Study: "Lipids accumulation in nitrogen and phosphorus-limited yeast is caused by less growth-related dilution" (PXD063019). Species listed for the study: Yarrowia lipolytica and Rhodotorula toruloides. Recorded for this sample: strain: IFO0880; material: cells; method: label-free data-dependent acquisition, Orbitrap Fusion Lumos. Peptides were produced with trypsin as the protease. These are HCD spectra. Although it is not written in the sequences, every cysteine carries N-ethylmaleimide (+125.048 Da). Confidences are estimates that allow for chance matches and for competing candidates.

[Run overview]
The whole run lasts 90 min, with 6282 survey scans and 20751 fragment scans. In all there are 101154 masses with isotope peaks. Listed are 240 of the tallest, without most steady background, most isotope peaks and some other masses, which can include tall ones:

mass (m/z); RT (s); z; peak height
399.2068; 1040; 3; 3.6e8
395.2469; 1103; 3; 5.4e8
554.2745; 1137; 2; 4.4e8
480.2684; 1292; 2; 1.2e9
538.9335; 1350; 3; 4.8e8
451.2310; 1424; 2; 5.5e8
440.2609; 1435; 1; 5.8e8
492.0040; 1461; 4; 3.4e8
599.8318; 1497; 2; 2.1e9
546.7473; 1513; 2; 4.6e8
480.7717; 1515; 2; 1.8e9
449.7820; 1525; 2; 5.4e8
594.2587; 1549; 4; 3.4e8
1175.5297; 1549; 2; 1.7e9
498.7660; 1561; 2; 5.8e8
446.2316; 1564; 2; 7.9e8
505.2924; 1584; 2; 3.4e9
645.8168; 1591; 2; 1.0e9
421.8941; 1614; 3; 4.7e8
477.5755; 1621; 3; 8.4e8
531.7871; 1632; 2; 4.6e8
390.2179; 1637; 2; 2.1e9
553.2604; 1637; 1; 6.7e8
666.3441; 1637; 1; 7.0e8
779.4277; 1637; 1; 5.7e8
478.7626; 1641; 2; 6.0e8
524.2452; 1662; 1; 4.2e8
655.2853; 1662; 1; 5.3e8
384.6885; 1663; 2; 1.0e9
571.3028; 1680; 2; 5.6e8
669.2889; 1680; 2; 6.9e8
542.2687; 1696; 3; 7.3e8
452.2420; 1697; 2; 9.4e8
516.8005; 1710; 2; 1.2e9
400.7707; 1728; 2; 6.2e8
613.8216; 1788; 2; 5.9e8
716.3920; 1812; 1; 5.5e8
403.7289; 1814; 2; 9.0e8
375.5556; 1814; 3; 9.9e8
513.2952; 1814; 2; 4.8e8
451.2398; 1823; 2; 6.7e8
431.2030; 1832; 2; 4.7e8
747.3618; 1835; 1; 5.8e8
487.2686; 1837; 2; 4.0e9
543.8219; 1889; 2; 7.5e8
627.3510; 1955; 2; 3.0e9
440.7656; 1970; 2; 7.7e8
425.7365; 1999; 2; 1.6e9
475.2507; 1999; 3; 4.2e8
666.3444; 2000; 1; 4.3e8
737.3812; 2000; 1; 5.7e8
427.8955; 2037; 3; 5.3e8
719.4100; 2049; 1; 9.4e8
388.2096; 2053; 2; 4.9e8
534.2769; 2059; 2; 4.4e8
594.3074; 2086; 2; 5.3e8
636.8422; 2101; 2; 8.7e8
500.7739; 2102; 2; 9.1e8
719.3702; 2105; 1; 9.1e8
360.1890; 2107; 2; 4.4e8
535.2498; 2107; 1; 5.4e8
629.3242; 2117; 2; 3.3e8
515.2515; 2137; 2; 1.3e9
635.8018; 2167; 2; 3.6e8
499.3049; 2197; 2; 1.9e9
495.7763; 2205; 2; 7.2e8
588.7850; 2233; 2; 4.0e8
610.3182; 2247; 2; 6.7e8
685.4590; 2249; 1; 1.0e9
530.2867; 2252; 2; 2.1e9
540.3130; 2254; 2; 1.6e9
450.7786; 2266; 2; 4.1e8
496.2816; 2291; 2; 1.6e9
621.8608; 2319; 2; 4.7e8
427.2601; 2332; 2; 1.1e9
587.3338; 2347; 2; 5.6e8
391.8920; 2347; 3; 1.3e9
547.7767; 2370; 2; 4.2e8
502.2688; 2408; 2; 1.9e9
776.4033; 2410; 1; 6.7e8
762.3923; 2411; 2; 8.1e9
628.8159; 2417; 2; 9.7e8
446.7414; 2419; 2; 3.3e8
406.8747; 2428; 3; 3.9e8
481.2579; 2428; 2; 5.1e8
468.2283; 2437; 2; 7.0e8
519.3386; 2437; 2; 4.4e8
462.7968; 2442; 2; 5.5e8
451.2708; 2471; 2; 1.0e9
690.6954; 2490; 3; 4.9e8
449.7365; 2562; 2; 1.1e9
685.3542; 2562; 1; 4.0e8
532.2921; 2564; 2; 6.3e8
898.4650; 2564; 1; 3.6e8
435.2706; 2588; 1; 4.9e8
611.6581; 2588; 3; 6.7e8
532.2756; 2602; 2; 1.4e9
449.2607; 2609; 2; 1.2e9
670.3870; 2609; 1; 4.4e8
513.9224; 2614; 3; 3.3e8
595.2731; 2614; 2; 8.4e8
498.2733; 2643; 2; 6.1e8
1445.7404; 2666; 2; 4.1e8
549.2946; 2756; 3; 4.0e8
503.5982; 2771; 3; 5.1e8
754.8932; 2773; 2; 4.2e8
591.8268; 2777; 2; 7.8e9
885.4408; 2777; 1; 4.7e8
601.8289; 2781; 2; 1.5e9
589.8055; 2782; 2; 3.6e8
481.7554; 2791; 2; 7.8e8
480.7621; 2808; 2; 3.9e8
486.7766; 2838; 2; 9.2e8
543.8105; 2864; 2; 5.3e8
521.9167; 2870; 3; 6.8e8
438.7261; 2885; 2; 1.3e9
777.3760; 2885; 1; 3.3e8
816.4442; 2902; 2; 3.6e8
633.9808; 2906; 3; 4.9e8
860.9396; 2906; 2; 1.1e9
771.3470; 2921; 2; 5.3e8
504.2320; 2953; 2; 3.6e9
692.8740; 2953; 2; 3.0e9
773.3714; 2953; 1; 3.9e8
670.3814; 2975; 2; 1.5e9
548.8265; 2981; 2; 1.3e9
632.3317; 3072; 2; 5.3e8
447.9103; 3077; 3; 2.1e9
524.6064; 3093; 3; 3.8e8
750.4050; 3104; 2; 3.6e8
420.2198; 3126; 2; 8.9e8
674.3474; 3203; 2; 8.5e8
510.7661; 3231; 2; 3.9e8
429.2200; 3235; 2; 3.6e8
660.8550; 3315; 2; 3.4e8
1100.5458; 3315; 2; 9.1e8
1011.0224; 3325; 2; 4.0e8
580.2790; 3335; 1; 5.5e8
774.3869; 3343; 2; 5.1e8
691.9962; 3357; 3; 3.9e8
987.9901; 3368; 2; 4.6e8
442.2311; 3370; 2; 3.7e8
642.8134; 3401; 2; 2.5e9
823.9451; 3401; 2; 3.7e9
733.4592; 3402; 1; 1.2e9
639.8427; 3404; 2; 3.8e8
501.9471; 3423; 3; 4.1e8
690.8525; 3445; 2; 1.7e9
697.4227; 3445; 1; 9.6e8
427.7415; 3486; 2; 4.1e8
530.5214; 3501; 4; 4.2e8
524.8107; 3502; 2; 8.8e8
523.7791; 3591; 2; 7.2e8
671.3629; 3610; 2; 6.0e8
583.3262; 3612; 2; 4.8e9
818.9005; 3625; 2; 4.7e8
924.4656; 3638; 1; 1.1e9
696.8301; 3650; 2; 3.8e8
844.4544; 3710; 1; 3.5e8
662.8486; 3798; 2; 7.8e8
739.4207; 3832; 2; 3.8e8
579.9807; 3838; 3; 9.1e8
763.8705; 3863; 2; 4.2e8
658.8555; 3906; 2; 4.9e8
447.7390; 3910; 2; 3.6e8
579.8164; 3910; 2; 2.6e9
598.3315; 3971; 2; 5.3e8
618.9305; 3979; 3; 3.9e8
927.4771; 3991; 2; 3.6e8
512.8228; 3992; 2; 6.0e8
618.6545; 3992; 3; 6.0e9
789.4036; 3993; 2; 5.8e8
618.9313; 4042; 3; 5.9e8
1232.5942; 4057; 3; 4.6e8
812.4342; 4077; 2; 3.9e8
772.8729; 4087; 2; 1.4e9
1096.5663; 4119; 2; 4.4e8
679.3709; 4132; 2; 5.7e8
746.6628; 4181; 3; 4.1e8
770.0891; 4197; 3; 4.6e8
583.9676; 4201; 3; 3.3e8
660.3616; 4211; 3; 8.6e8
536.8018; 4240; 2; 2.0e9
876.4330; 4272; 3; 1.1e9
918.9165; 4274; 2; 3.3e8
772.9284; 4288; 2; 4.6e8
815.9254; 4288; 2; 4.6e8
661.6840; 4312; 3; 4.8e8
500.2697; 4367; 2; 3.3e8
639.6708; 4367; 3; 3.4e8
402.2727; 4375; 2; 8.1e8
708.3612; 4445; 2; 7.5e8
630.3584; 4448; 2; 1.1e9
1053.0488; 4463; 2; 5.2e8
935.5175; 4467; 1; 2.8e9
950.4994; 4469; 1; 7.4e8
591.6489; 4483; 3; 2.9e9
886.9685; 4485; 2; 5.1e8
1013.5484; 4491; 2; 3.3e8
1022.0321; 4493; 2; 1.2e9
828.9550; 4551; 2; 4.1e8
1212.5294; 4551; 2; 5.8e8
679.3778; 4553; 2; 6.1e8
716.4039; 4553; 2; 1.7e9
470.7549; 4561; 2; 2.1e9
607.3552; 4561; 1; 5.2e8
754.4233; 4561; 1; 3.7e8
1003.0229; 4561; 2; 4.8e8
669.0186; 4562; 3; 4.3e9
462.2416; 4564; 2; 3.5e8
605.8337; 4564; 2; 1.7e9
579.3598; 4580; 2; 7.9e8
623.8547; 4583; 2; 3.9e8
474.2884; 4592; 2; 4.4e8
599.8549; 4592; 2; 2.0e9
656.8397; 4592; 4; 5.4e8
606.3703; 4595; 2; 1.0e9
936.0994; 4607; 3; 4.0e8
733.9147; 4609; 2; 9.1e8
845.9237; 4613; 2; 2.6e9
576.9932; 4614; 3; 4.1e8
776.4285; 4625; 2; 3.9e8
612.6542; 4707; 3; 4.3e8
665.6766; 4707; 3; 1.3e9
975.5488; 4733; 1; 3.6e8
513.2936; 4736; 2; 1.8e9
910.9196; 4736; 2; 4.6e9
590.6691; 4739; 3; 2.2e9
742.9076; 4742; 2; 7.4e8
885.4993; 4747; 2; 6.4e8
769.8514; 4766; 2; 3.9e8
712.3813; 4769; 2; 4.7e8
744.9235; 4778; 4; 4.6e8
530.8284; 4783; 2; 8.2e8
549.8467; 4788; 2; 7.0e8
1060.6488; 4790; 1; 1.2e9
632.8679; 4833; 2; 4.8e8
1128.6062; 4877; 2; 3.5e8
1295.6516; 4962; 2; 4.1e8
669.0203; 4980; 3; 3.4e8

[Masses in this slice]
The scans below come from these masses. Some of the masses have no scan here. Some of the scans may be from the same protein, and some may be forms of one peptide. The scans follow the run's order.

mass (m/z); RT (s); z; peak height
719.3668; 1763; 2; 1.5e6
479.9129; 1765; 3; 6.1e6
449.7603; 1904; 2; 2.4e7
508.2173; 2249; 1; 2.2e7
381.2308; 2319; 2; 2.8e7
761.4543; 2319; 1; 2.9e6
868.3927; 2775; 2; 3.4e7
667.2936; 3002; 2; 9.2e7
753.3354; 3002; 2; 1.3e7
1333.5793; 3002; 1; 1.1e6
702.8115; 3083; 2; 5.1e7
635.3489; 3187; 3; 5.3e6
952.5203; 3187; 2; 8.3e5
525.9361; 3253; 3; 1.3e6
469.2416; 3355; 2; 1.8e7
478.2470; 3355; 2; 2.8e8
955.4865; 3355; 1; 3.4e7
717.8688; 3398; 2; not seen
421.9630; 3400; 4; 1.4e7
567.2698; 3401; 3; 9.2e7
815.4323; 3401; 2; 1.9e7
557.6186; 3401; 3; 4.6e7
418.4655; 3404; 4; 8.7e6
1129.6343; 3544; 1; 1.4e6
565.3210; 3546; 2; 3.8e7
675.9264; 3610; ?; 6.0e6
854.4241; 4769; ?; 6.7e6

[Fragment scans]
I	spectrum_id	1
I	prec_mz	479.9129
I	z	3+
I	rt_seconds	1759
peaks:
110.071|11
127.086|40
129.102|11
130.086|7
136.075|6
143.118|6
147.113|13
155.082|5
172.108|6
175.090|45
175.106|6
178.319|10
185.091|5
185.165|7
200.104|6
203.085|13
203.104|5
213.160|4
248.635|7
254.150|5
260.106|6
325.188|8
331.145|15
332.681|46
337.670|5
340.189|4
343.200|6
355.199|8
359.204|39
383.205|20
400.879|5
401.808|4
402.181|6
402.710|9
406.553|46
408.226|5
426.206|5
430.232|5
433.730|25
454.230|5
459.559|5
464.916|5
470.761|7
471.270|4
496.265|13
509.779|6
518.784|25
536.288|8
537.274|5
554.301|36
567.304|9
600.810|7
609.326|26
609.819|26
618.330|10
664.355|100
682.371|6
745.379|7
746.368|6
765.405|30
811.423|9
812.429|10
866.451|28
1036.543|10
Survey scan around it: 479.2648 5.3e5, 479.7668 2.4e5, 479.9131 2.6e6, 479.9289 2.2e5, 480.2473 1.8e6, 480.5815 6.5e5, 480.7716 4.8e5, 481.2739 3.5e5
Best candidate: AMQAGLTTPAHPSR
Certainty: very strong
Alternatives: n/a
From: BY PROTMAP: gi|647396450|emb|CDR38666.1| RHTO0S03e11914g1_1 [Rhodosporidium toruloides] (FGENESH: predicted gene_17.53, A0A0K3CP02)
Interpreted peaks: 110.071 [Imm-H], 172.108 [internal-QA-CO], 175.090 [a2], 185.091 [internal-PS], 200.104 [internal-QA], 203.085 [b2], 203.104 [internal-TT], 248.635 [y4++], 260.106 [internal-MQ], 331.145 [b3], 332.681 [y6++], 343.200 [internal-AGLT], 359.204 [y3], 383.205 [y7++], 402.181 [b4], 433.730 [y8++], 496.265 [y4], 509.779 [y10-H2O++], 518.784 [y10++], 554.301 [y11++], 567.304 [y5], 609.326 [y12-H2O++], 609.819 [y12-NH3++], 618.330 [y12++], 664.355 [y6], 765.405 [y7], 866.451 [y8]

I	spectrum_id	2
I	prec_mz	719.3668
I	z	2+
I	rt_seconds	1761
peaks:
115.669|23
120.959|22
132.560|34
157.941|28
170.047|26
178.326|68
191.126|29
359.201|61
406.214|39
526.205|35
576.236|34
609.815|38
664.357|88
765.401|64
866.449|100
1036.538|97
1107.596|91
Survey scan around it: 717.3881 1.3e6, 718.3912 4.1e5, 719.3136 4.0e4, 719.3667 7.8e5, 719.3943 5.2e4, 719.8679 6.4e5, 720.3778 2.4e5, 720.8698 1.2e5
Same neutral mass as scan 1, at another charge and at about the same time. The peaks in common include scan 1's y3, y6, y7 and y8.
Best candidate: AMQAGLTTPAHPSR
Certainty: strong
Alternatives: n/a
From: BY PROTMAP: gi|647396450|emb|CDR38666.1| RHTO0S03e11914g1_1 [Rhodosporidium toruloides] (FGENESH: predicted gene_17.53, A0A0K3CP02)
Interpreted peaks: 359.201 [y3], 609.815 [y12-NH3++], 664.357 [y6], 765.401 [y7], 866.449 [y8], 1036.538 [y10], 1107.596 [y11]

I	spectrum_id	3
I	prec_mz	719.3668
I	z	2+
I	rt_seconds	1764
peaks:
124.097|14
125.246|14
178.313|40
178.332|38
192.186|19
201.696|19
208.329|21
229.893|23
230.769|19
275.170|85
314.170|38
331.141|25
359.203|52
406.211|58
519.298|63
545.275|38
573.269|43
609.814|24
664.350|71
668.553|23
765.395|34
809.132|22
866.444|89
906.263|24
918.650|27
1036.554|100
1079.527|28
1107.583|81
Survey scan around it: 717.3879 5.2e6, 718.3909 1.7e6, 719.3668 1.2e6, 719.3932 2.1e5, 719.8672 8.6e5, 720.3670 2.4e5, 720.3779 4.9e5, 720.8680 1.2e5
Same precursor as scan 2 and at about the same time. The peaks in common include that scan's y3, y6, y7, y8, y10 and y11.
Best candidate: AMQAGLTTPAHPSR
Certainty: strong
Alternatives: n/a
From: BY PROTMAP: gi|647396450|emb|CDR38666.1| RHTO0S03e11914g1_1 [Rhodosporidium toruloides] (FGENESH: predicted gene_17.53, A0A0K3CP02)
Interpreted peaks: 331.141 [b3], 359.203 [y3], 609.814 [y12-NH3++], 664.350 [y6], 765.395 [y7], 866.444 [y8], 1036.554 [y10], 1079.527 [b11], 1107.583 [y11]

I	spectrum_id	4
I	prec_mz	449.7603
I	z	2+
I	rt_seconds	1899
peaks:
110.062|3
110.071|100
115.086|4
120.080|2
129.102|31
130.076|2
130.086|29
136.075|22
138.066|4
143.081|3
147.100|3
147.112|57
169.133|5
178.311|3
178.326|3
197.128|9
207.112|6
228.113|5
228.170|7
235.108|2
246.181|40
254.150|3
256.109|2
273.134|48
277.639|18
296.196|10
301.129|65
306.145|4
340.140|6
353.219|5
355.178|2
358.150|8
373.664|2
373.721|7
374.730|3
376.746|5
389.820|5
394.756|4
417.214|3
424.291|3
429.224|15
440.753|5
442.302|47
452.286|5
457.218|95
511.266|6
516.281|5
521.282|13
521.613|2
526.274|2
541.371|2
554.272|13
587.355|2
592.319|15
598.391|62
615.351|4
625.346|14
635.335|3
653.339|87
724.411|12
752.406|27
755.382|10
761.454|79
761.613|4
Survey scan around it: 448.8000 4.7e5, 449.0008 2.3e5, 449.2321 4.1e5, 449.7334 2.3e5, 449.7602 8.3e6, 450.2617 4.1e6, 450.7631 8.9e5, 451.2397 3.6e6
Best candidate: HYGVPVVK
Certainty: very strong
Alternatives: n/a
From: 40S ribosomal protein S8 (RHTO0S_10e04632g, A0A061BDN5)
Interpreted peaks: 110.071 [Imm-H], 129.102 [y1-H2O], 130.086 [y1-NH3], 136.075 [Imm-Y], 147.112 [y1], 169.133 [internal-VP-CO], 197.128 [internal-VP], 228.170 [y2-H2O], 246.181 [y2], 254.150 [internal-GVP], 273.134 [a2], 277.639 [b5++], 296.196 [internal-VPV], 301.129 [b2], 340.140 [b3-H2O], 353.219 [internal-GVPV], 358.150 [b3], 417.214 [internal-YGVP], 424.291 [y4-H2O], 429.224 [a4], 440.753 [precursor-H2O++], 442.302 [y4], 457.218 [b4], 526.274 [a5], 541.371 [y5], 554.272 [b5], 598.391 [y6], 625.346 [a6], 653.339 [b6], 724.411 [a7], 752.406 [b7], 761.454 [y7]

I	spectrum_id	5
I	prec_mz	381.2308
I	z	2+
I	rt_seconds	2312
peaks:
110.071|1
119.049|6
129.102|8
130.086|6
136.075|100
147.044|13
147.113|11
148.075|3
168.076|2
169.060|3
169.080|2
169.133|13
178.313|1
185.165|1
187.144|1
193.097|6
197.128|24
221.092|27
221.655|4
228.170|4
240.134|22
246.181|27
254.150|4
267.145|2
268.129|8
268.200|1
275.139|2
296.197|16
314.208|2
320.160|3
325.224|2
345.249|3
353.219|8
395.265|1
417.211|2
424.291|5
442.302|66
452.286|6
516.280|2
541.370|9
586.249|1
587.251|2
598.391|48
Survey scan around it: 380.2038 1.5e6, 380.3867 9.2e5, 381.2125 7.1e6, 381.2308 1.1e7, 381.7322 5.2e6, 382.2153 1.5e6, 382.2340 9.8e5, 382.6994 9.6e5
Against scan 4, this peptide measures about 137.06 Da lighter. The peaks in common include scan 4's y1, y2, y4, y5 and y6. Shifted by that mass: scan 4's b3 to 221.092 (b2 here), b4 to 320.160 (b3 here), b5 to 417.211 (b4 here), b6 to 516.280 (b5 here).
Best candidate: YGVPVVK
Certainty: very strong
Alternatives: n/a
From: 40S ribosomal protein S8 (RHTO0S_10e04632g, A0A061BDN5)
Interpreted peaks: 129.102 [y1-H2O], 130.086 [y1-NH3], 136.075 [Imm-Y], 147.113 [y1], 169.133 [internal-VP-CO], 193.097 [a2], 197.128 [internal-VP], 221.092 [b2], 221.655 [y4++], 228.170 [y2-H2O], 246.181 [y2], 254.150 [internal-GVP], 296.197 [internal-VPV], 320.160 [b3], 345.249 [y3], 353.219 [internal-GVPV], 395.265 [internal-VPVV], 417.211 [b4], 424.291 [y4-H2O], 442.302 [y4], 516.280 [b5], 541.370 [y5], 598.391 [y6]

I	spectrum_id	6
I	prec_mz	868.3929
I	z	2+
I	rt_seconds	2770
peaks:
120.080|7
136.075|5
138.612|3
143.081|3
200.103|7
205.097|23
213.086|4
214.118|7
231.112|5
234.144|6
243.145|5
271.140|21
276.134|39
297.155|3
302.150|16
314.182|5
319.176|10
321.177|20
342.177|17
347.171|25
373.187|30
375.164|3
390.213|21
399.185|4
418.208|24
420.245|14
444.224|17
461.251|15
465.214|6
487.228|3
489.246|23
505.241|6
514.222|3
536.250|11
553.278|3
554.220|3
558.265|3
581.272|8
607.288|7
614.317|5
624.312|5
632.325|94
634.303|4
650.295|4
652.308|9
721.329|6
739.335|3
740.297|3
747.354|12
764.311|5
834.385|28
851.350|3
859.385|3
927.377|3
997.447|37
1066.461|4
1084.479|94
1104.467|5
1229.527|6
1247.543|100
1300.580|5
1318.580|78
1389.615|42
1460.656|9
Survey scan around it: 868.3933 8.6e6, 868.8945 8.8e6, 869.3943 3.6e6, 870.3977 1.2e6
Best candidate: FGAAAAYSYSDPDVSSK
Certainty: very strong
Alternatives: n/a
From: GroES (Chaperonin 10)-like protein (AAT19DRAFT_12433, A0A2T0AG97)
Interpreted peaks: 120.080 [Imm-F], 136.075 [Imm-Y], 143.081 [internal-AA], 200.103 [internal-GAA], 205.097 [b2], 213.086 [internal-DP], 214.118 [internal-AAA], 234.144 [y2], 271.140 [internal-GAAA], 276.134 [b3], 319.176 [a4], 321.177 [y3], 347.171 [b4], 390.213 [a5], 399.185 [internal-PDVS], 418.208 [b5], 420.245 [y4], 461.251 [a6], 489.246 [b6], 614.317 [y6-H2O], 624.312 [a7], 632.325 [y6], 634.303 [b7-H2O], 652.308 [b7], 721.329 [b8-H2O], 739.335 [b8], 747.354 [y7], 834.385 [y8], 859.385 [precursor-H2O++], 997.447 [y9], 1066.461 [y10-H2O], 1084.479 [y10], 1104.467 [b11], 1229.527 [y11-H2O], 1247.543 [y11], 1300.580 [y12-H2O], 1318.580 [y12], 1389.615 [y13], 1460.656 [y14]

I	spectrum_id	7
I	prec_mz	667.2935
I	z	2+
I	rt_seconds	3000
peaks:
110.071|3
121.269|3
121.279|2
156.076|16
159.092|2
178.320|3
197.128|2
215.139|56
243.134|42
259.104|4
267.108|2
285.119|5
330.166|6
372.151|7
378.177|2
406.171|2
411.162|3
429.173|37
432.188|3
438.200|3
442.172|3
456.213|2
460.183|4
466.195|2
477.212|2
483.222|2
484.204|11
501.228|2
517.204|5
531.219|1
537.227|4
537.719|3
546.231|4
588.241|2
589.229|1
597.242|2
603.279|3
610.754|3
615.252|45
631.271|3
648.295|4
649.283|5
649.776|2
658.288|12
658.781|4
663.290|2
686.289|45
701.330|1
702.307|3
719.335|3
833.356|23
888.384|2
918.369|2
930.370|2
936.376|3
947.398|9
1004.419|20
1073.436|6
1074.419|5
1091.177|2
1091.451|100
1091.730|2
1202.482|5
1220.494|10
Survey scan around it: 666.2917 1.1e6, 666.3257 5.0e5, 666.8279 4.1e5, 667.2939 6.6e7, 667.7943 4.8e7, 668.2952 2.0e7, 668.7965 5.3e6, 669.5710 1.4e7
Best candidate: LESGNFAWGSEH
Certainty: very strong
Alternatives: n/a
From: 40S ribosomal protein S8 (RHTO0S_10e04632g, A0A061BDN5)
Interpreted peaks: 110.071 [Imm-H], 156.076 [y1], 159.092 [Imm-W], 215.139 [a2], 243.134 [b2], 259.104 [internal-SGN], 267.108 [y2-H2O], 285.119 [y2], 330.166 [b3], 372.151 [y3], 406.171 [internal-SGNF], 411.162 [y4-H2O], 429.173 [y4], 460.183 [internal-WGSE], 483.222 [b5-H2O], 484.204 [b5-NH3], 501.228 [b5], 537.227 [y10-H2O++], 537.719 [y10-NH3++], 546.231 [y10++], 597.242 [y5-H2O], 610.754 [y11++], 615.252 [y5], 631.271 [b6-NH3], 648.295 [b6], 658.288 [precursor-H2O++], 658.781 [precursor-NH3++], 686.289 [y6], 701.330 [b7-H2O], 702.307 [b7-NH3], 719.335 [b7], 833.356 [y7], 888.384 [b8-NH3], 930.370 [y8-NH3], 947.398 [y8], 1004.419 [y9], 1073.436 [y10-H2O], 1074.419 [y10-NH3], 1091.451 [y10], 1202.482 [y11-H2O], 1220.494 [y11]

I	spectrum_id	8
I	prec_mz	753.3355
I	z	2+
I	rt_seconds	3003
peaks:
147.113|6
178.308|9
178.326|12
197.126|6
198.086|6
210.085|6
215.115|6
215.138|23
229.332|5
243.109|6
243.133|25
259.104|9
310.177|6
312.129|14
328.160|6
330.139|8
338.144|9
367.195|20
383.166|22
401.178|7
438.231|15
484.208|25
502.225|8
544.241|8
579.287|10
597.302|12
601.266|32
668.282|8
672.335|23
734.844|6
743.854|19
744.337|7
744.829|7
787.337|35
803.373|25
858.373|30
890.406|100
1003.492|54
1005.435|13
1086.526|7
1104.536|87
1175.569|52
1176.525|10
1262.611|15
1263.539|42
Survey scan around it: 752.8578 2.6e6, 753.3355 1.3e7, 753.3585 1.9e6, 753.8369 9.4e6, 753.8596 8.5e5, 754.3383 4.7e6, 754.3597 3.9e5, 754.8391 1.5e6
Relative to scan 7, this peptide measures about 172.08 Da heavier. The two peak together, so the shorter may have broken off the longer in the ion source. Recurring here: that scan's b2. Shifted by that mass: that scan's y1 to 328.160 (y3 here), y3 to 544.241 (y5 here), y4 to 601.266 (y6 here), y5 to 787.337 (y7 here), y6 to 858.373 (y8 here).
Best candidate: LESGNFAWGSEHAT
Certainty: very strong
Alternatives: n/a
From: 40S ribosomal protein S8 (RHTO0S_10e04632g, A0A061BDN5)
Interpreted peaks: 215.138 [a2], 243.133 [b2], 259.104 [internal-SGN], 328.160 [y3], 338.144 [internal-EHA], 484.208 [b5-NH3], 544.241 [y5], 601.266 [y6], 744.337 [precursor-H2O++], 744.829 [precursor-NH3++], 787.337 [y7], 858.373 [y8], 1005.435 [y9], 1176.525 [y11], 1263.539 [y12]

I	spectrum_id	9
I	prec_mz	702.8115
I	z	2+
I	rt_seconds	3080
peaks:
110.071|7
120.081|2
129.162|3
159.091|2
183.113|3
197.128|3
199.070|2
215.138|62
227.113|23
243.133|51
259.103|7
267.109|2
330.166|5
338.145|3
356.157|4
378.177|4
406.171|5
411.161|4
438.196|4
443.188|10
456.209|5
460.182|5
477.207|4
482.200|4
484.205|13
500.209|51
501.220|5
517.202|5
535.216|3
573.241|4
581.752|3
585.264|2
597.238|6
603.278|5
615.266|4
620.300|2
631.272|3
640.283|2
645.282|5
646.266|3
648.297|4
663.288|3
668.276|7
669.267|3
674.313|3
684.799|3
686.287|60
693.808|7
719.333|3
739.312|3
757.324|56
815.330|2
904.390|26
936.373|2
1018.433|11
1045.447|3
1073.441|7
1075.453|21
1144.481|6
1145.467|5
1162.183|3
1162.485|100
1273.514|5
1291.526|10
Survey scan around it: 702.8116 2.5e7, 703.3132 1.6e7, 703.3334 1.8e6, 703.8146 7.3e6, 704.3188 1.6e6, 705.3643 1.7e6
Relative to scan 7, the neutral mass is about 71.04 Da heavier. The peaks in common include scan 7's b2, b3, b6 and b7. Moved by the same mass: that scan's y1 to 227.113 (y2 here), y2 to 356.157 (y3 here), y3 to 443.188 (y4 here), y4 to 500.209 (y5 here), y5 to 686.287 (y6 here).
Best candidate: LESGNFAWGSEHA
Certainty: very strong
Alternatives: n/a
From: 40S ribosomal protein S8 (RHTO0S_10e04632g, A0A061BDN5)
Interpreted peaks: 110.071 [Imm-H], 120.081 [Imm-F], 159.091 [Imm-W], 215.138 [a2], 227.113 [y2], 243.133 [b2], 259.103 [internal-SGN], 267.109 [internal-EH], 330.166 [b3], 338.145 [y3-H2O], 356.157 [y3], 406.171 [internal-SGNF], 411.161 [internal-GSEH], 443.188 [y4], 460.182 [internal-WGSE], 482.200 [y5-H2O], 484.205 [b5-NH3], 500.209 [y5], 573.241 [y11-NH3++], 581.752 [y11++], 620.300 [a6], 631.272 [b6-NH3], 646.266 [y12++], 648.297 [b6], 668.276 [y6-H2O], 686.287 [y6], 693.808 [precursor-H2O++], 719.333 [b7], 739.312 [y7-H2O], 757.324 [y7], 904.390 [y8], 1018.433 [y9], 1075.453 [y10], 1144.481 [y11-H2O], 1145.467 [y11-NH3], 1162.485 [y11], 1273.514 [y12-H2O], 1291.526 [y12]

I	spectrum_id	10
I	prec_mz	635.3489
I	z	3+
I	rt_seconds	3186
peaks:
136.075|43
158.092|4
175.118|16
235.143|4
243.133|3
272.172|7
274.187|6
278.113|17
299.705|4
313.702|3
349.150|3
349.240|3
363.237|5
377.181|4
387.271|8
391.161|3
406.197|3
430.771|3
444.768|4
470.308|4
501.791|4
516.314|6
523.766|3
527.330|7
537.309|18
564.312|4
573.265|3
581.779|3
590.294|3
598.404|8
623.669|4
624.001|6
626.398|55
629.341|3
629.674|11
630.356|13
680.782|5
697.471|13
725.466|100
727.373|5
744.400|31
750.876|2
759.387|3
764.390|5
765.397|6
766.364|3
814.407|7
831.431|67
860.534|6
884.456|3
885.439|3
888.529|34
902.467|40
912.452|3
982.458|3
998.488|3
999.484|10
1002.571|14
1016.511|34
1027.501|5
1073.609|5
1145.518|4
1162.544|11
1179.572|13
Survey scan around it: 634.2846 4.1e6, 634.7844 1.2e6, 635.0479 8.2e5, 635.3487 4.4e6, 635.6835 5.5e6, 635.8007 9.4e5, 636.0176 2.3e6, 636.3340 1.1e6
Best candidate: TRIVGVVYNASNNELVR
Certainty: very strong
Alternatives: n/a
From: 40S ribosomal protein S8 (RHTO0S_10e04632g, A0A061BDN5)
Interpreted peaks: 136.075 [Imm-Y], 158.092 [y1-NH3], 175.118 [y1], 243.133 [internal-EL], 274.187 [y2], 278.113 [internal-YN], 313.702 [b6++], 349.150 [internal-YNA], 363.237 [b7++], 377.181 [internal-VYN], 387.271 [y3], 444.768 [b8++], 470.308 [b4], 501.791 [b9++], 516.314 [y4], 527.330 [b5], 537.309 [b10++], 581.779 [y10-NH3++], 590.294 [y10++], 598.404 [a6], 626.398 [b6], 629.341 [precursor-H2O+++], 629.674 [precursor-NH3+++], 630.356 [y5], 697.471 [a7], 725.466 [b7], 727.373 [y6-NH3], 744.400 [y6], 750.876 [b14-NH3++], 759.387 [b14++], 814.407 [y7-NH3], 831.431 [y7], 860.534 [a8], 884.456 [y8-H2O], 885.439 [y8-NH3], 888.529 [b8], 902.467 [y8], 999.484 [y9-NH3], 1002.571 [b9], 1016.511 [y9], 1073.609 [b10], 1162.544 [y10-NH3], 1179.572 [y10]

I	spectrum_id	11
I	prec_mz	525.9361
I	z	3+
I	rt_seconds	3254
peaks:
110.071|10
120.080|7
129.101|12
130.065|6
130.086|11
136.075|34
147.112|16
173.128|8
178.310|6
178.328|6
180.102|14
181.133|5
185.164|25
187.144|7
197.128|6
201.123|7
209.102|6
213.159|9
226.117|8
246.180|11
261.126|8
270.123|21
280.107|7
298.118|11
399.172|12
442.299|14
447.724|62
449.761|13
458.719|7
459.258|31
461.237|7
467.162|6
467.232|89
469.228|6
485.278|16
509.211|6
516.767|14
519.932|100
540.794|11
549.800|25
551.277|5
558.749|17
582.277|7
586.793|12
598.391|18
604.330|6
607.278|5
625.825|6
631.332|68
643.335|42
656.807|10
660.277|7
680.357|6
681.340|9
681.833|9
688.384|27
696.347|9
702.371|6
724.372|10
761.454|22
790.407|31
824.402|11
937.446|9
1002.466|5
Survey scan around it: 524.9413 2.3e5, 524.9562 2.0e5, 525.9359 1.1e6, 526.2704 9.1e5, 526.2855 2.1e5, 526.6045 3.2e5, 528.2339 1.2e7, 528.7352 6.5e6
Relative to scan 4, the neutral mass is about 677.28 Da heavier. Recurring here: that scan's y1, y2, y4, y6 and y7.
Best candidate: QWYEAHYGVPVVK
Certainty: very strong
Alternatives: n/a
From: 40S ribosomal protein S8 (RHTO0S_10e04632g, A0A061BDN5)
Interpreted peaks: 110.071 [Imm-H], 129.101 [y1-H2O], 130.086 [y1-NH3], 136.075 [Imm-Y], 147.112 [y1], 173.128 [y3++], 197.128 [internal-VP], 209.102 [internal-AH], 246.180 [y2], 298.118 [b2-NH3], 399.172 [b6-H2O++], 442.299 [y4], 449.761 [y8++], 485.278 [y9++], 509.211 [b8-H2O++], 519.932 [precursor-H2O+++], 540.794 [y10-H2O++], 549.800 [y10++], 558.749 [b9-H2O++], 598.391 [y6], 607.278 [b10-H2O++], 631.332 [y11++], 656.807 [b11-H2O++], 660.277 [b5-H2O], 724.372 [y12++], 761.454 [y7]

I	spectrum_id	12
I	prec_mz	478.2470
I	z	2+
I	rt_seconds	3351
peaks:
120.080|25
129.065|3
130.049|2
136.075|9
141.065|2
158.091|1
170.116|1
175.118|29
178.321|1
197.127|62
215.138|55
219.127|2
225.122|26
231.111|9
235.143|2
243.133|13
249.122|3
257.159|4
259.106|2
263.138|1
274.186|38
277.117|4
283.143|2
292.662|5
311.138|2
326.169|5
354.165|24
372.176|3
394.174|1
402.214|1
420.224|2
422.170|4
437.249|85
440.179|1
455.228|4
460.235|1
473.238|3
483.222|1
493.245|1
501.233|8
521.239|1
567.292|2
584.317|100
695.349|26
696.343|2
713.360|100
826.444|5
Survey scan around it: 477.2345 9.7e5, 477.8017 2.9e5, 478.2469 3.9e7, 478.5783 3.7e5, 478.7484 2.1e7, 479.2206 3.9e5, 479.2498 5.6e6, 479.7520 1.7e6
Best candidate: ELEFYVR
Certainty: very strong
Alternatives: n/a
From: 40S ribosomal protein S8 (RHTO0S_10e04632g, A0A061BDN5)
Interpreted peaks: 120.080 [Imm-F], 136.075 [Imm-Y], 158.091 [y1-NH3], 175.118 [y1], 215.138 [a2], 225.122 [b2-H2O], 235.143 [internal-YV-CO], 243.133 [b2], 249.122 [internal-EF-CO], 257.159 [y2-NH3], 259.106 [internal-EF-H2O], 263.138 [internal-YV], 274.186 [y2], 277.117 [internal-EF], 283.143 [internal-FY-CO], 292.662 [y4++], 311.138 [internal-FY], 354.165 [b3-H2O], 372.176 [b3], 420.224 [y3-NH3], 422.170 [internal-EFY-H2O], 437.249 [y3], 440.179 [internal-EFY], 501.233 [b4-H2O], 567.292 [y4-NH3], 584.317 [y4], 695.349 [y5-H2O], 713.360 [y5], 826.444 [y6]

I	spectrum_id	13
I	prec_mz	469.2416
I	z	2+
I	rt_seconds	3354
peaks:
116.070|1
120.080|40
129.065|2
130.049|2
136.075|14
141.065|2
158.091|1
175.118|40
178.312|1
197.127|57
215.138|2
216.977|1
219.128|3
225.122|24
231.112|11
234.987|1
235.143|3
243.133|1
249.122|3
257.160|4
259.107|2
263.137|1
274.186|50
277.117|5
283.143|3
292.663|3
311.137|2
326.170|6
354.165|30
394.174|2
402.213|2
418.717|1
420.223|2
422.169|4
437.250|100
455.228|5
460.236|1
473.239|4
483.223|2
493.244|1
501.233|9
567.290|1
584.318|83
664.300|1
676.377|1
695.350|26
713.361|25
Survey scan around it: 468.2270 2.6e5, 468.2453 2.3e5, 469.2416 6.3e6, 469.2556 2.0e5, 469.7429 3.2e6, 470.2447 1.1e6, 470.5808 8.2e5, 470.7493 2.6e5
Best candidate: E(-h2o)LEFYVR
Certainty: weak
Alternatives: ELE(-h2o)FYVR (weak)
The site of the modification is ambiguous.
From: 40S ribosomal protein S8 (RHTO0S_10e04632g, A0A061BDN5)
Interpreted peaks for the first candidate: 120.080 [Imm-F], 136.075 [Imm-Y], 158.091 [y1-NH3], 175.118 [y1], 197.127 [a2], 215.138 [internal-LE-CO], 225.122 [b2], 235.143 [internal-YV-CO], 243.133 [internal-LE], 249.122 [internal-EF-CO], 257.160 [y2-NH3], 259.107 [internal-EF-H2O], 263.137 [internal-YV], 274.186 [y2], 277.117 [internal-EF], 283.143 [internal-FY-CO], 292.663 [y4++], 311.137 [internal-FY], 326.170 [a3], 354.165 [b3], 420.223 [y3-NH3], 437.250 [y3], 460.236 [precursor-H2O++], 473.239 [a4], 483.223 [b4-H2O], 501.233 [b4], 567.290 [y4-NH3], 584.318 [y4], 664.300 [b5], 695.350 [y5-H2O], 713.361 [y5]

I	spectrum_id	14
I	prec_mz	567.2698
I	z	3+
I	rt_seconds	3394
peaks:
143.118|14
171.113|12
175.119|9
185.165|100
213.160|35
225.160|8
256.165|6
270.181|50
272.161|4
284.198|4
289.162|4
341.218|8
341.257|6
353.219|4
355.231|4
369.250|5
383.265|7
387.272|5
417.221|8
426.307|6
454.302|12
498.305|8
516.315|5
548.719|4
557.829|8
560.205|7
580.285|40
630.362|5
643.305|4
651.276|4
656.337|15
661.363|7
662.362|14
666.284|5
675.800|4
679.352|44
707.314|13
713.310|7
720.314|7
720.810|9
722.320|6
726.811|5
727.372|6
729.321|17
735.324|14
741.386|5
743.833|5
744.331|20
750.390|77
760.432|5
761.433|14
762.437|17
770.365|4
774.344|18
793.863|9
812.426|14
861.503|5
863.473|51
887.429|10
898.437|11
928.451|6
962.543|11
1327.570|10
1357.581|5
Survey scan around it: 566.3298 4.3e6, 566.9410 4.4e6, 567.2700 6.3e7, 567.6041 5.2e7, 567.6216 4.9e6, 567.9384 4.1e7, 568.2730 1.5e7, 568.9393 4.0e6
Best candidate: not identified

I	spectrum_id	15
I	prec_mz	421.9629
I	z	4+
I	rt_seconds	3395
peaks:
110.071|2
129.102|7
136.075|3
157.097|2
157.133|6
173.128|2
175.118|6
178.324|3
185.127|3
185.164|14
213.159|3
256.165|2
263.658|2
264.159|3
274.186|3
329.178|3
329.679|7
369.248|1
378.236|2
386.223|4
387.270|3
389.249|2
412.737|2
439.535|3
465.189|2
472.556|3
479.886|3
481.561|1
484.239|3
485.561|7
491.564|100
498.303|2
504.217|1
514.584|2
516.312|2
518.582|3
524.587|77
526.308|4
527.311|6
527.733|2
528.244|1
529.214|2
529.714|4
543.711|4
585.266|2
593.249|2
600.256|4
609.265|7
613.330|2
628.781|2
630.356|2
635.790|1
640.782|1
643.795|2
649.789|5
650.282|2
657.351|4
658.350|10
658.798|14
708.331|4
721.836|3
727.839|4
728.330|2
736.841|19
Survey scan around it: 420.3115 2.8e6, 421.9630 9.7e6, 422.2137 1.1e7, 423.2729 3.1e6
Best candidate: none found

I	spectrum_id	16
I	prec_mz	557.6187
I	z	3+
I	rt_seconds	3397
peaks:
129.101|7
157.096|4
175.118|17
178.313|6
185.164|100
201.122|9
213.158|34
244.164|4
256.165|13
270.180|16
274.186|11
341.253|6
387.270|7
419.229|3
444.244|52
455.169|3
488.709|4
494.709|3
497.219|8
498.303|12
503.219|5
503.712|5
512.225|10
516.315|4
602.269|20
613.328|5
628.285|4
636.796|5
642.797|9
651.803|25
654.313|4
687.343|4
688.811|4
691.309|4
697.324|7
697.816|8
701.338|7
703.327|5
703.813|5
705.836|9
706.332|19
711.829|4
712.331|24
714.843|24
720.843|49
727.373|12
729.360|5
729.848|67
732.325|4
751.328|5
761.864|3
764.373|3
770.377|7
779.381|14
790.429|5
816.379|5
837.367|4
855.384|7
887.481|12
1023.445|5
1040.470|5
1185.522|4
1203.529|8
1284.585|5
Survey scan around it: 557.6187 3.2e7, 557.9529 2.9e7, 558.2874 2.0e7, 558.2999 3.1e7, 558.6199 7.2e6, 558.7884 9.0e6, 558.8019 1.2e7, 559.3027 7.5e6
Compared with scan 10, the neutral mass is about 233.19 Da lighter. Shared peaks include that scan's y1, y2 and y3.
Best candidate: IVGVVYNASNNELVR, carrying an aluminium ion in place of three protons (+23.958 Da) at an undetermined site
Certainty: strong
Alternatives: n/a
From: 40S ribosomal protein S8 (RHTO0S_10e04632g, A0A061BDN5)
Interpreted peaks: 129.101 [internal-VG-CO], 157.096 [internal-VG], 175.118 [y1], 185.164 [a2], 213.158 [b2], 256.165 [internal-VGV], 270.180 [b3], 274.186 [y2], 387.270 [y3], 419.229 [internal-GVVY], 512.225 [y9-NH3++], 602.269 [y10++], 642.797 [y11-H2O++], 651.803 [y11++], 654.313 [y5], 701.338 [y12++], 720.843 [y13-H2O++], 729.848 [y13++], 751.328 [y6-NH3], 770.377 [y14-H2O++], 779.381 [y14++], 855.384 [y7], 1023.445 [y9-NH3], 1040.470 [y9], 1185.522 [y10-H2O], 1203.529 [y10], 1284.585 [b12]

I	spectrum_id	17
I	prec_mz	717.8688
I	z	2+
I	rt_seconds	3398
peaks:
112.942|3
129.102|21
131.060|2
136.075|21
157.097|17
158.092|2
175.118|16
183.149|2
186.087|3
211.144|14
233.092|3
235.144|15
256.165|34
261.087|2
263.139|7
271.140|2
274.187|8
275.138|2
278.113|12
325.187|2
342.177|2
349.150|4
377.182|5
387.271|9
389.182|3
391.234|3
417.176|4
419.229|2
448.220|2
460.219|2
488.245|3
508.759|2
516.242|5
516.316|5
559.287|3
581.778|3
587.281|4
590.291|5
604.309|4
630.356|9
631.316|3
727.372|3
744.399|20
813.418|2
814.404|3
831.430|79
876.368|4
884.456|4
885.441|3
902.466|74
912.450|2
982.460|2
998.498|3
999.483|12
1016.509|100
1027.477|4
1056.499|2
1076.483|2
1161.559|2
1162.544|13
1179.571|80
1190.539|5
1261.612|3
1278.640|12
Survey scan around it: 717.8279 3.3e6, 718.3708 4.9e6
Compared with scan 10, this peptide measures about 469.30 Da lighter. The peaks in common include that scan's y4, y5, y6, y7, y8, y9, y10 and y10++. Shifted by that mass: scan 10's b6 to 157.097 (b2 here), b7 to 256.165 (b3 here), b8 to 419.229 (b4 here), b10 to 604.309 (b6 here).
Best candidate: GVVYNASNNELVR
Certainty: very strong
Alternatives: n/a
From: 40S ribosomal protein S8 (RHTO0S_10e04632g, A0A061BDN5)
Interpreted peaks: 129.102 [a2], 136.075 [Imm-Y], 157.097 [b2], 158.092 [y1-NH3], 175.118 [y1], 186.087 [internal-NA], 235.144 [internal-VY-CO], 256.165 [b3], 263.139 [internal-VY], 274.187 [y2], 278.113 [internal-YN], 349.150 [internal-YNA], 377.182 [internal-VYN], 387.271 [y3], 391.234 [a4], 419.229 [b4], 448.220 [internal-VYNA], 508.759 [y9++], 516.242 [b5-NH3], 516.316 [y4], 581.778 [y10-NH3++], 587.281 [b6-NH3], 590.291 [y10++], 604.309 [b6], 630.356 [y5], 631.316 [y11-NH3++], 727.372 [y6-NH3], 744.399 [y6], 813.418 [y7-H2O], 814.404 [y7-NH3], 831.430 [y7], 884.456 [y8-H2O], 885.441 [y8-NH3], 902.466 [y8], 998.498 [y9-H2O], 999.483 [y9-NH3], 1016.509 [y9], 1161.559 [b11], 1162.544 [y10-NH3], 1179.571 [y10], 1261.612 [y11-NH3], 1278.640 [y11]

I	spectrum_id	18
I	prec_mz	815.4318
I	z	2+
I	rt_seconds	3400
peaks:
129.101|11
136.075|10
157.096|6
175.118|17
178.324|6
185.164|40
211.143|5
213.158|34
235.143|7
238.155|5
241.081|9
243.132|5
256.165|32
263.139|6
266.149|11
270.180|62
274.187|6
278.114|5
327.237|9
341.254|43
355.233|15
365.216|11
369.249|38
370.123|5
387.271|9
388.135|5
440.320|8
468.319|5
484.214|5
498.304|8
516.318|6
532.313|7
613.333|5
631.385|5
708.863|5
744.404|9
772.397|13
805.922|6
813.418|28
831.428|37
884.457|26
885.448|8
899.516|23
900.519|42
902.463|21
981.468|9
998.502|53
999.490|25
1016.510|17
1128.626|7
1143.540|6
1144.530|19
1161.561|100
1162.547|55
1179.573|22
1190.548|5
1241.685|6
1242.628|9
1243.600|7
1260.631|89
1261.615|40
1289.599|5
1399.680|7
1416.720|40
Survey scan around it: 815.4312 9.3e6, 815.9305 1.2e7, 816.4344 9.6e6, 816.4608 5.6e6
Compared with scan 16, the neutral mass is about 40.99 Da lighter. Recurring here: that scan's b2, b3, y1, y2 and y3. Moved by the same mass: scan 16's b12 to 1243.600, y9 to 999.490, y10 to 1162.547.
Best candidate: IVGVVYN(-nh3)ASNNELVR
Certainty: moderate
Alternatives: n/a
From: 40S ribosomal protein S8 (RHTO0S_10e04632g, A0A061BDN5), if the peptide is right
Interpreted peaks: 129.101 [internal-VG-CO], 136.075 [Imm-Y], 157.096 [internal-VG], 175.118 [y1], 185.164 [a2], 213.158 [b2], 235.143 [internal-VY-CO], 243.132 [internal-EL], 256.165 [internal-VGV], 263.139 [internal-VY], 270.180 [b3], 274.187 [y2], 341.254 [a4], 355.233 [internal-VGVV], 369.249 [b4], 387.271 [y3], 440.320 [a5], 468.319 [b5], 498.304 [y4-H2O], 516.318 [y4], 613.333 [y5-NH3], 631.385 [b6], 744.404 [y6], 813.418 [y7-H2O], 831.428 [y7], 884.457 [y8-H2O], 885.448 [y8-NH3], 902.463 [y8], 981.468 [y9-H2O], 999.490 [y9], 1144.530 [y10-H2O], 1162.547 [y10], 1243.600 [b12], 1261.615 [y11], 1399.680 [y13-H2O]

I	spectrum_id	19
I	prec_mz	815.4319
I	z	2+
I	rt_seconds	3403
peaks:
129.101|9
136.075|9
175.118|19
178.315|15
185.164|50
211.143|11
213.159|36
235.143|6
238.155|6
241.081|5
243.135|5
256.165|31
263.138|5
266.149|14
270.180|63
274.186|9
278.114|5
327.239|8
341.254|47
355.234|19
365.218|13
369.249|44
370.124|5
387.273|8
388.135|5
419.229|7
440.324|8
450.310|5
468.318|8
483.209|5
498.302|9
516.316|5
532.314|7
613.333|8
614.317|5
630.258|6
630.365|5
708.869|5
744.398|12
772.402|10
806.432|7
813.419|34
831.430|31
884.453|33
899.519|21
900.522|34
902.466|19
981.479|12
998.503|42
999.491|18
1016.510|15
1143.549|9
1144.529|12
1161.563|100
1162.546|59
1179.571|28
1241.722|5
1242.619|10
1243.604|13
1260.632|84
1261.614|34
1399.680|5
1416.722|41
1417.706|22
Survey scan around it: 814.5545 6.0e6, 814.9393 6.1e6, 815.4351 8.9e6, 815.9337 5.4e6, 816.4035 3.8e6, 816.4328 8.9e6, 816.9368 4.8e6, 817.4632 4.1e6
Against scan 16, this peptide measures about 40.99 Da lighter. Shared peaks include that scan's b2, b3, y1, y2 and y3. Moved by the same mass: scan 16's b12 to 1243.604, y9 to 999.491, y10 to 1162.546.
Best candidate: IVGVVYN(-nh3)ASNNELVR
Certainty: moderate
Alternatives: n/a
From: 40S ribosomal protein S8 (RHTO0S_10e04632g, A0A061BDN5), if the peptide is right
Interpreted peaks: 136.075 [Imm-Y], 175.118 [y1], 185.164 [a2], 213.159 [b2], 235.143 [internal-VY-CO], 243.135 [internal-EL], 256.165 [internal-VGV], 263.138 [internal-VY], 270.180 [b3], 274.186 [y2], 341.254 [a4], 355.234 [internal-VGVV], 369.249 [b4], 387.273 [y3], 419.229 [internal-GVVY], 440.324 [a5], 450.310 [b5-H2O], 468.318 [b5], 498.302 [y4-H2O], 516.316 [y4], 613.333 [y5-NH3], 744.398 [y6], 806.432 [precursor-H2O++], 813.419 [y7-H2O], 831.430 [y7], 884.453 [y8-H2O], 902.466 [y8], 981.479 [y9-H2O], 999.491 [y9], 1144.529 [y10-H2O], 1162.546 [y10], 1243.604 [b12], 1261.614 [y11], 1399.680 [y13-H2O], 1417.706 [y13]

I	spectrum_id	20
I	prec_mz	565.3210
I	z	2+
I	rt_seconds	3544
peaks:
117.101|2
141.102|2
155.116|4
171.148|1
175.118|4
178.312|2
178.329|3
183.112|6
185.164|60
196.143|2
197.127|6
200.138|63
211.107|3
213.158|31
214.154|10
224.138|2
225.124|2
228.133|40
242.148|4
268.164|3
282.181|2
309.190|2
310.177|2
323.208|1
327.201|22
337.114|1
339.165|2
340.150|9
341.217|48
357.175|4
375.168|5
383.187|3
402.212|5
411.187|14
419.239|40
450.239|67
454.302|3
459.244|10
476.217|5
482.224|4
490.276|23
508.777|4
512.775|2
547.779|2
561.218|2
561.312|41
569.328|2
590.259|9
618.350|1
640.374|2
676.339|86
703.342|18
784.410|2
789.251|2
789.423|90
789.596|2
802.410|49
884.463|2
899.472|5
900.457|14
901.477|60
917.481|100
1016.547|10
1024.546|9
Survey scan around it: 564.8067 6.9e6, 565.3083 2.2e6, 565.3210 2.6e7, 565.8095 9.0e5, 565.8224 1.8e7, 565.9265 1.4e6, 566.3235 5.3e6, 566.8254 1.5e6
Best candidate: IVQIDAAPFR
Certainty: very strong
Alternatives: n/a
From: 40S ribosomal protein S8 (RHTO0S_10e04632g, A0A061BDN5)
Interpreted peaks: 175.118 [y1], 185.164 [a2], 200.138 [internal-VQ-CO], 213.158 [b2], 214.154 [internal-QI-CO], 228.133 [internal-VQ], 242.148 [internal-QI], 323.208 [b3-H2O], 341.217 [b3], 357.175 [internal-QID], 402.212 [y3-NH3], 419.239 [y3], 450.239 [y8-H2O++], 454.302 [b4], 459.244 [y8++], 490.276 [y4], 508.777 [y9++], 561.312 [y5], 569.328 [b5], 676.339 [y6], 789.423 [y7], 899.472 [y8-H2O], 900.457 [y8-NH3], 917.481 [y8], 1016.547 [y9]

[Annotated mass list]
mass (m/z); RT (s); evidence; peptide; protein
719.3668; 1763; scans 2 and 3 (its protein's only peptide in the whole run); AMQAGLTTPAHPSR; BY PROTMAP: gi|647396450|emb|CDR38666.1| RHTO0S03e11914g1_1 [Rhodosporidium toruloides] (A0A0K3CP02) (rests on one peptide)
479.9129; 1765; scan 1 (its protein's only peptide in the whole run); AMQAGLTTPAHPSR; BY PROTMAP: gi|647396450|emb|CDR38666.1| RHTO0S03e11914g1_1 [Rhodosporidium toruloides] (A0A0K3CP02) (rests on one peptide)
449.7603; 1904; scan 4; HYGVPVVK; 40S ribosomal protein S8 (A0A061BDN5)
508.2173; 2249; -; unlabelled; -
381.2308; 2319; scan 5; YGVPVVK; 40S ribosomal protein S8 (A0A061BDN5)
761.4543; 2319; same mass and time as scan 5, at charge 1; YGVPVVK; 40S ribosomal protein S8 (A0A061BDN5)
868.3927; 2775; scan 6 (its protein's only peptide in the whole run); FGAAAAYSYSDPDVSSK; GroES (Chaperonin 10)-like protein (A0A2T0AG97) (rests on one peptide)
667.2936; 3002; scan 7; LESGNFAWGSEH; 40S ribosomal protein S8 (A0A061BDN5)
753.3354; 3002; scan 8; LESGNFAWGSEHAT; 40S ribosomal protein S8 (A0A061BDN5)
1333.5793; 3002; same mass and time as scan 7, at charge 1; LESGNFAWGSEH; 40S ribosomal protein S8 (A0A061BDN5)
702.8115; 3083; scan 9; LESGNFAWGSEHA; 40S ribosomal protein S8 (A0A061BDN5)
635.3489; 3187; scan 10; TRIVGVVYNASNNELVR; 40S ribosomal protein S8 (A0A061BDN5)
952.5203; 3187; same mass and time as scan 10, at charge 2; TRIVGVVYNASNNELVR; 40S ribosomal protein S8 (A0A061BDN5)
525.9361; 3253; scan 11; QWYEAHYGVPVVK; 40S ribosomal protein S8 (A0A061BDN5)
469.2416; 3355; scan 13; E(-h2o)LEFYVR (site uncertain); 40S ribosomal protein S8 (A0A061BDN5)
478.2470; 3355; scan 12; ELEFYVR; 40S ribosomal protein S8 (A0A061BDN5)
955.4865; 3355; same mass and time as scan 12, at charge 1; ELEFYVR; 40S ribosomal protein S8 (A0A061BDN5)
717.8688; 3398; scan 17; GVVYNASNNELVR; 40S ribosomal protein S8 (A0A061BDN5)
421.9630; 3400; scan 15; unlabelled; -
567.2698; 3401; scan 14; unlabelled; -
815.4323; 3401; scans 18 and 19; IVGVVYN(-nh3)ASNNELVR (uncertain); 40S ribosomal protein S8 (A0A061BDN5), if the peptide is right
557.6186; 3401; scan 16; IVGVVYNASNNELVR with an aluminium ion in place of three protons (+23.958 Da); the site is not settled; 40S ribosomal protein S8 (A0A061BDN5)
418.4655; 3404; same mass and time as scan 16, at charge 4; IVGVVYNASNNELVR plus an aluminium ion in place of three protons (+23.958 Da), site not determined; 40S ribosomal protein S8 (A0A061BDN5)
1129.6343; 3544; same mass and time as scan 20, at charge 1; IVQIDAAPFR; 40S ribosomal protein S8 (A0A061BDN5)
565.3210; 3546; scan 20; IVQIDAAPFR; 40S ribosomal protein S8 (A0A061BDN5)
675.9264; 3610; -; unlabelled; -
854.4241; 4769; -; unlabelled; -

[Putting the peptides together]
- Scans 4, 5, 7, 8, 9, 10, 11, 12, 13, 16, 17 and 20: 11 peptides of 40S ribosomal protein S8 (RHTO0S_10e04632g, A0A061BDN5). These scans cover residues 60-73, 76-92, 101-123 and 194-200 of its 212 residues. Scans 18 and 19 may belong here too.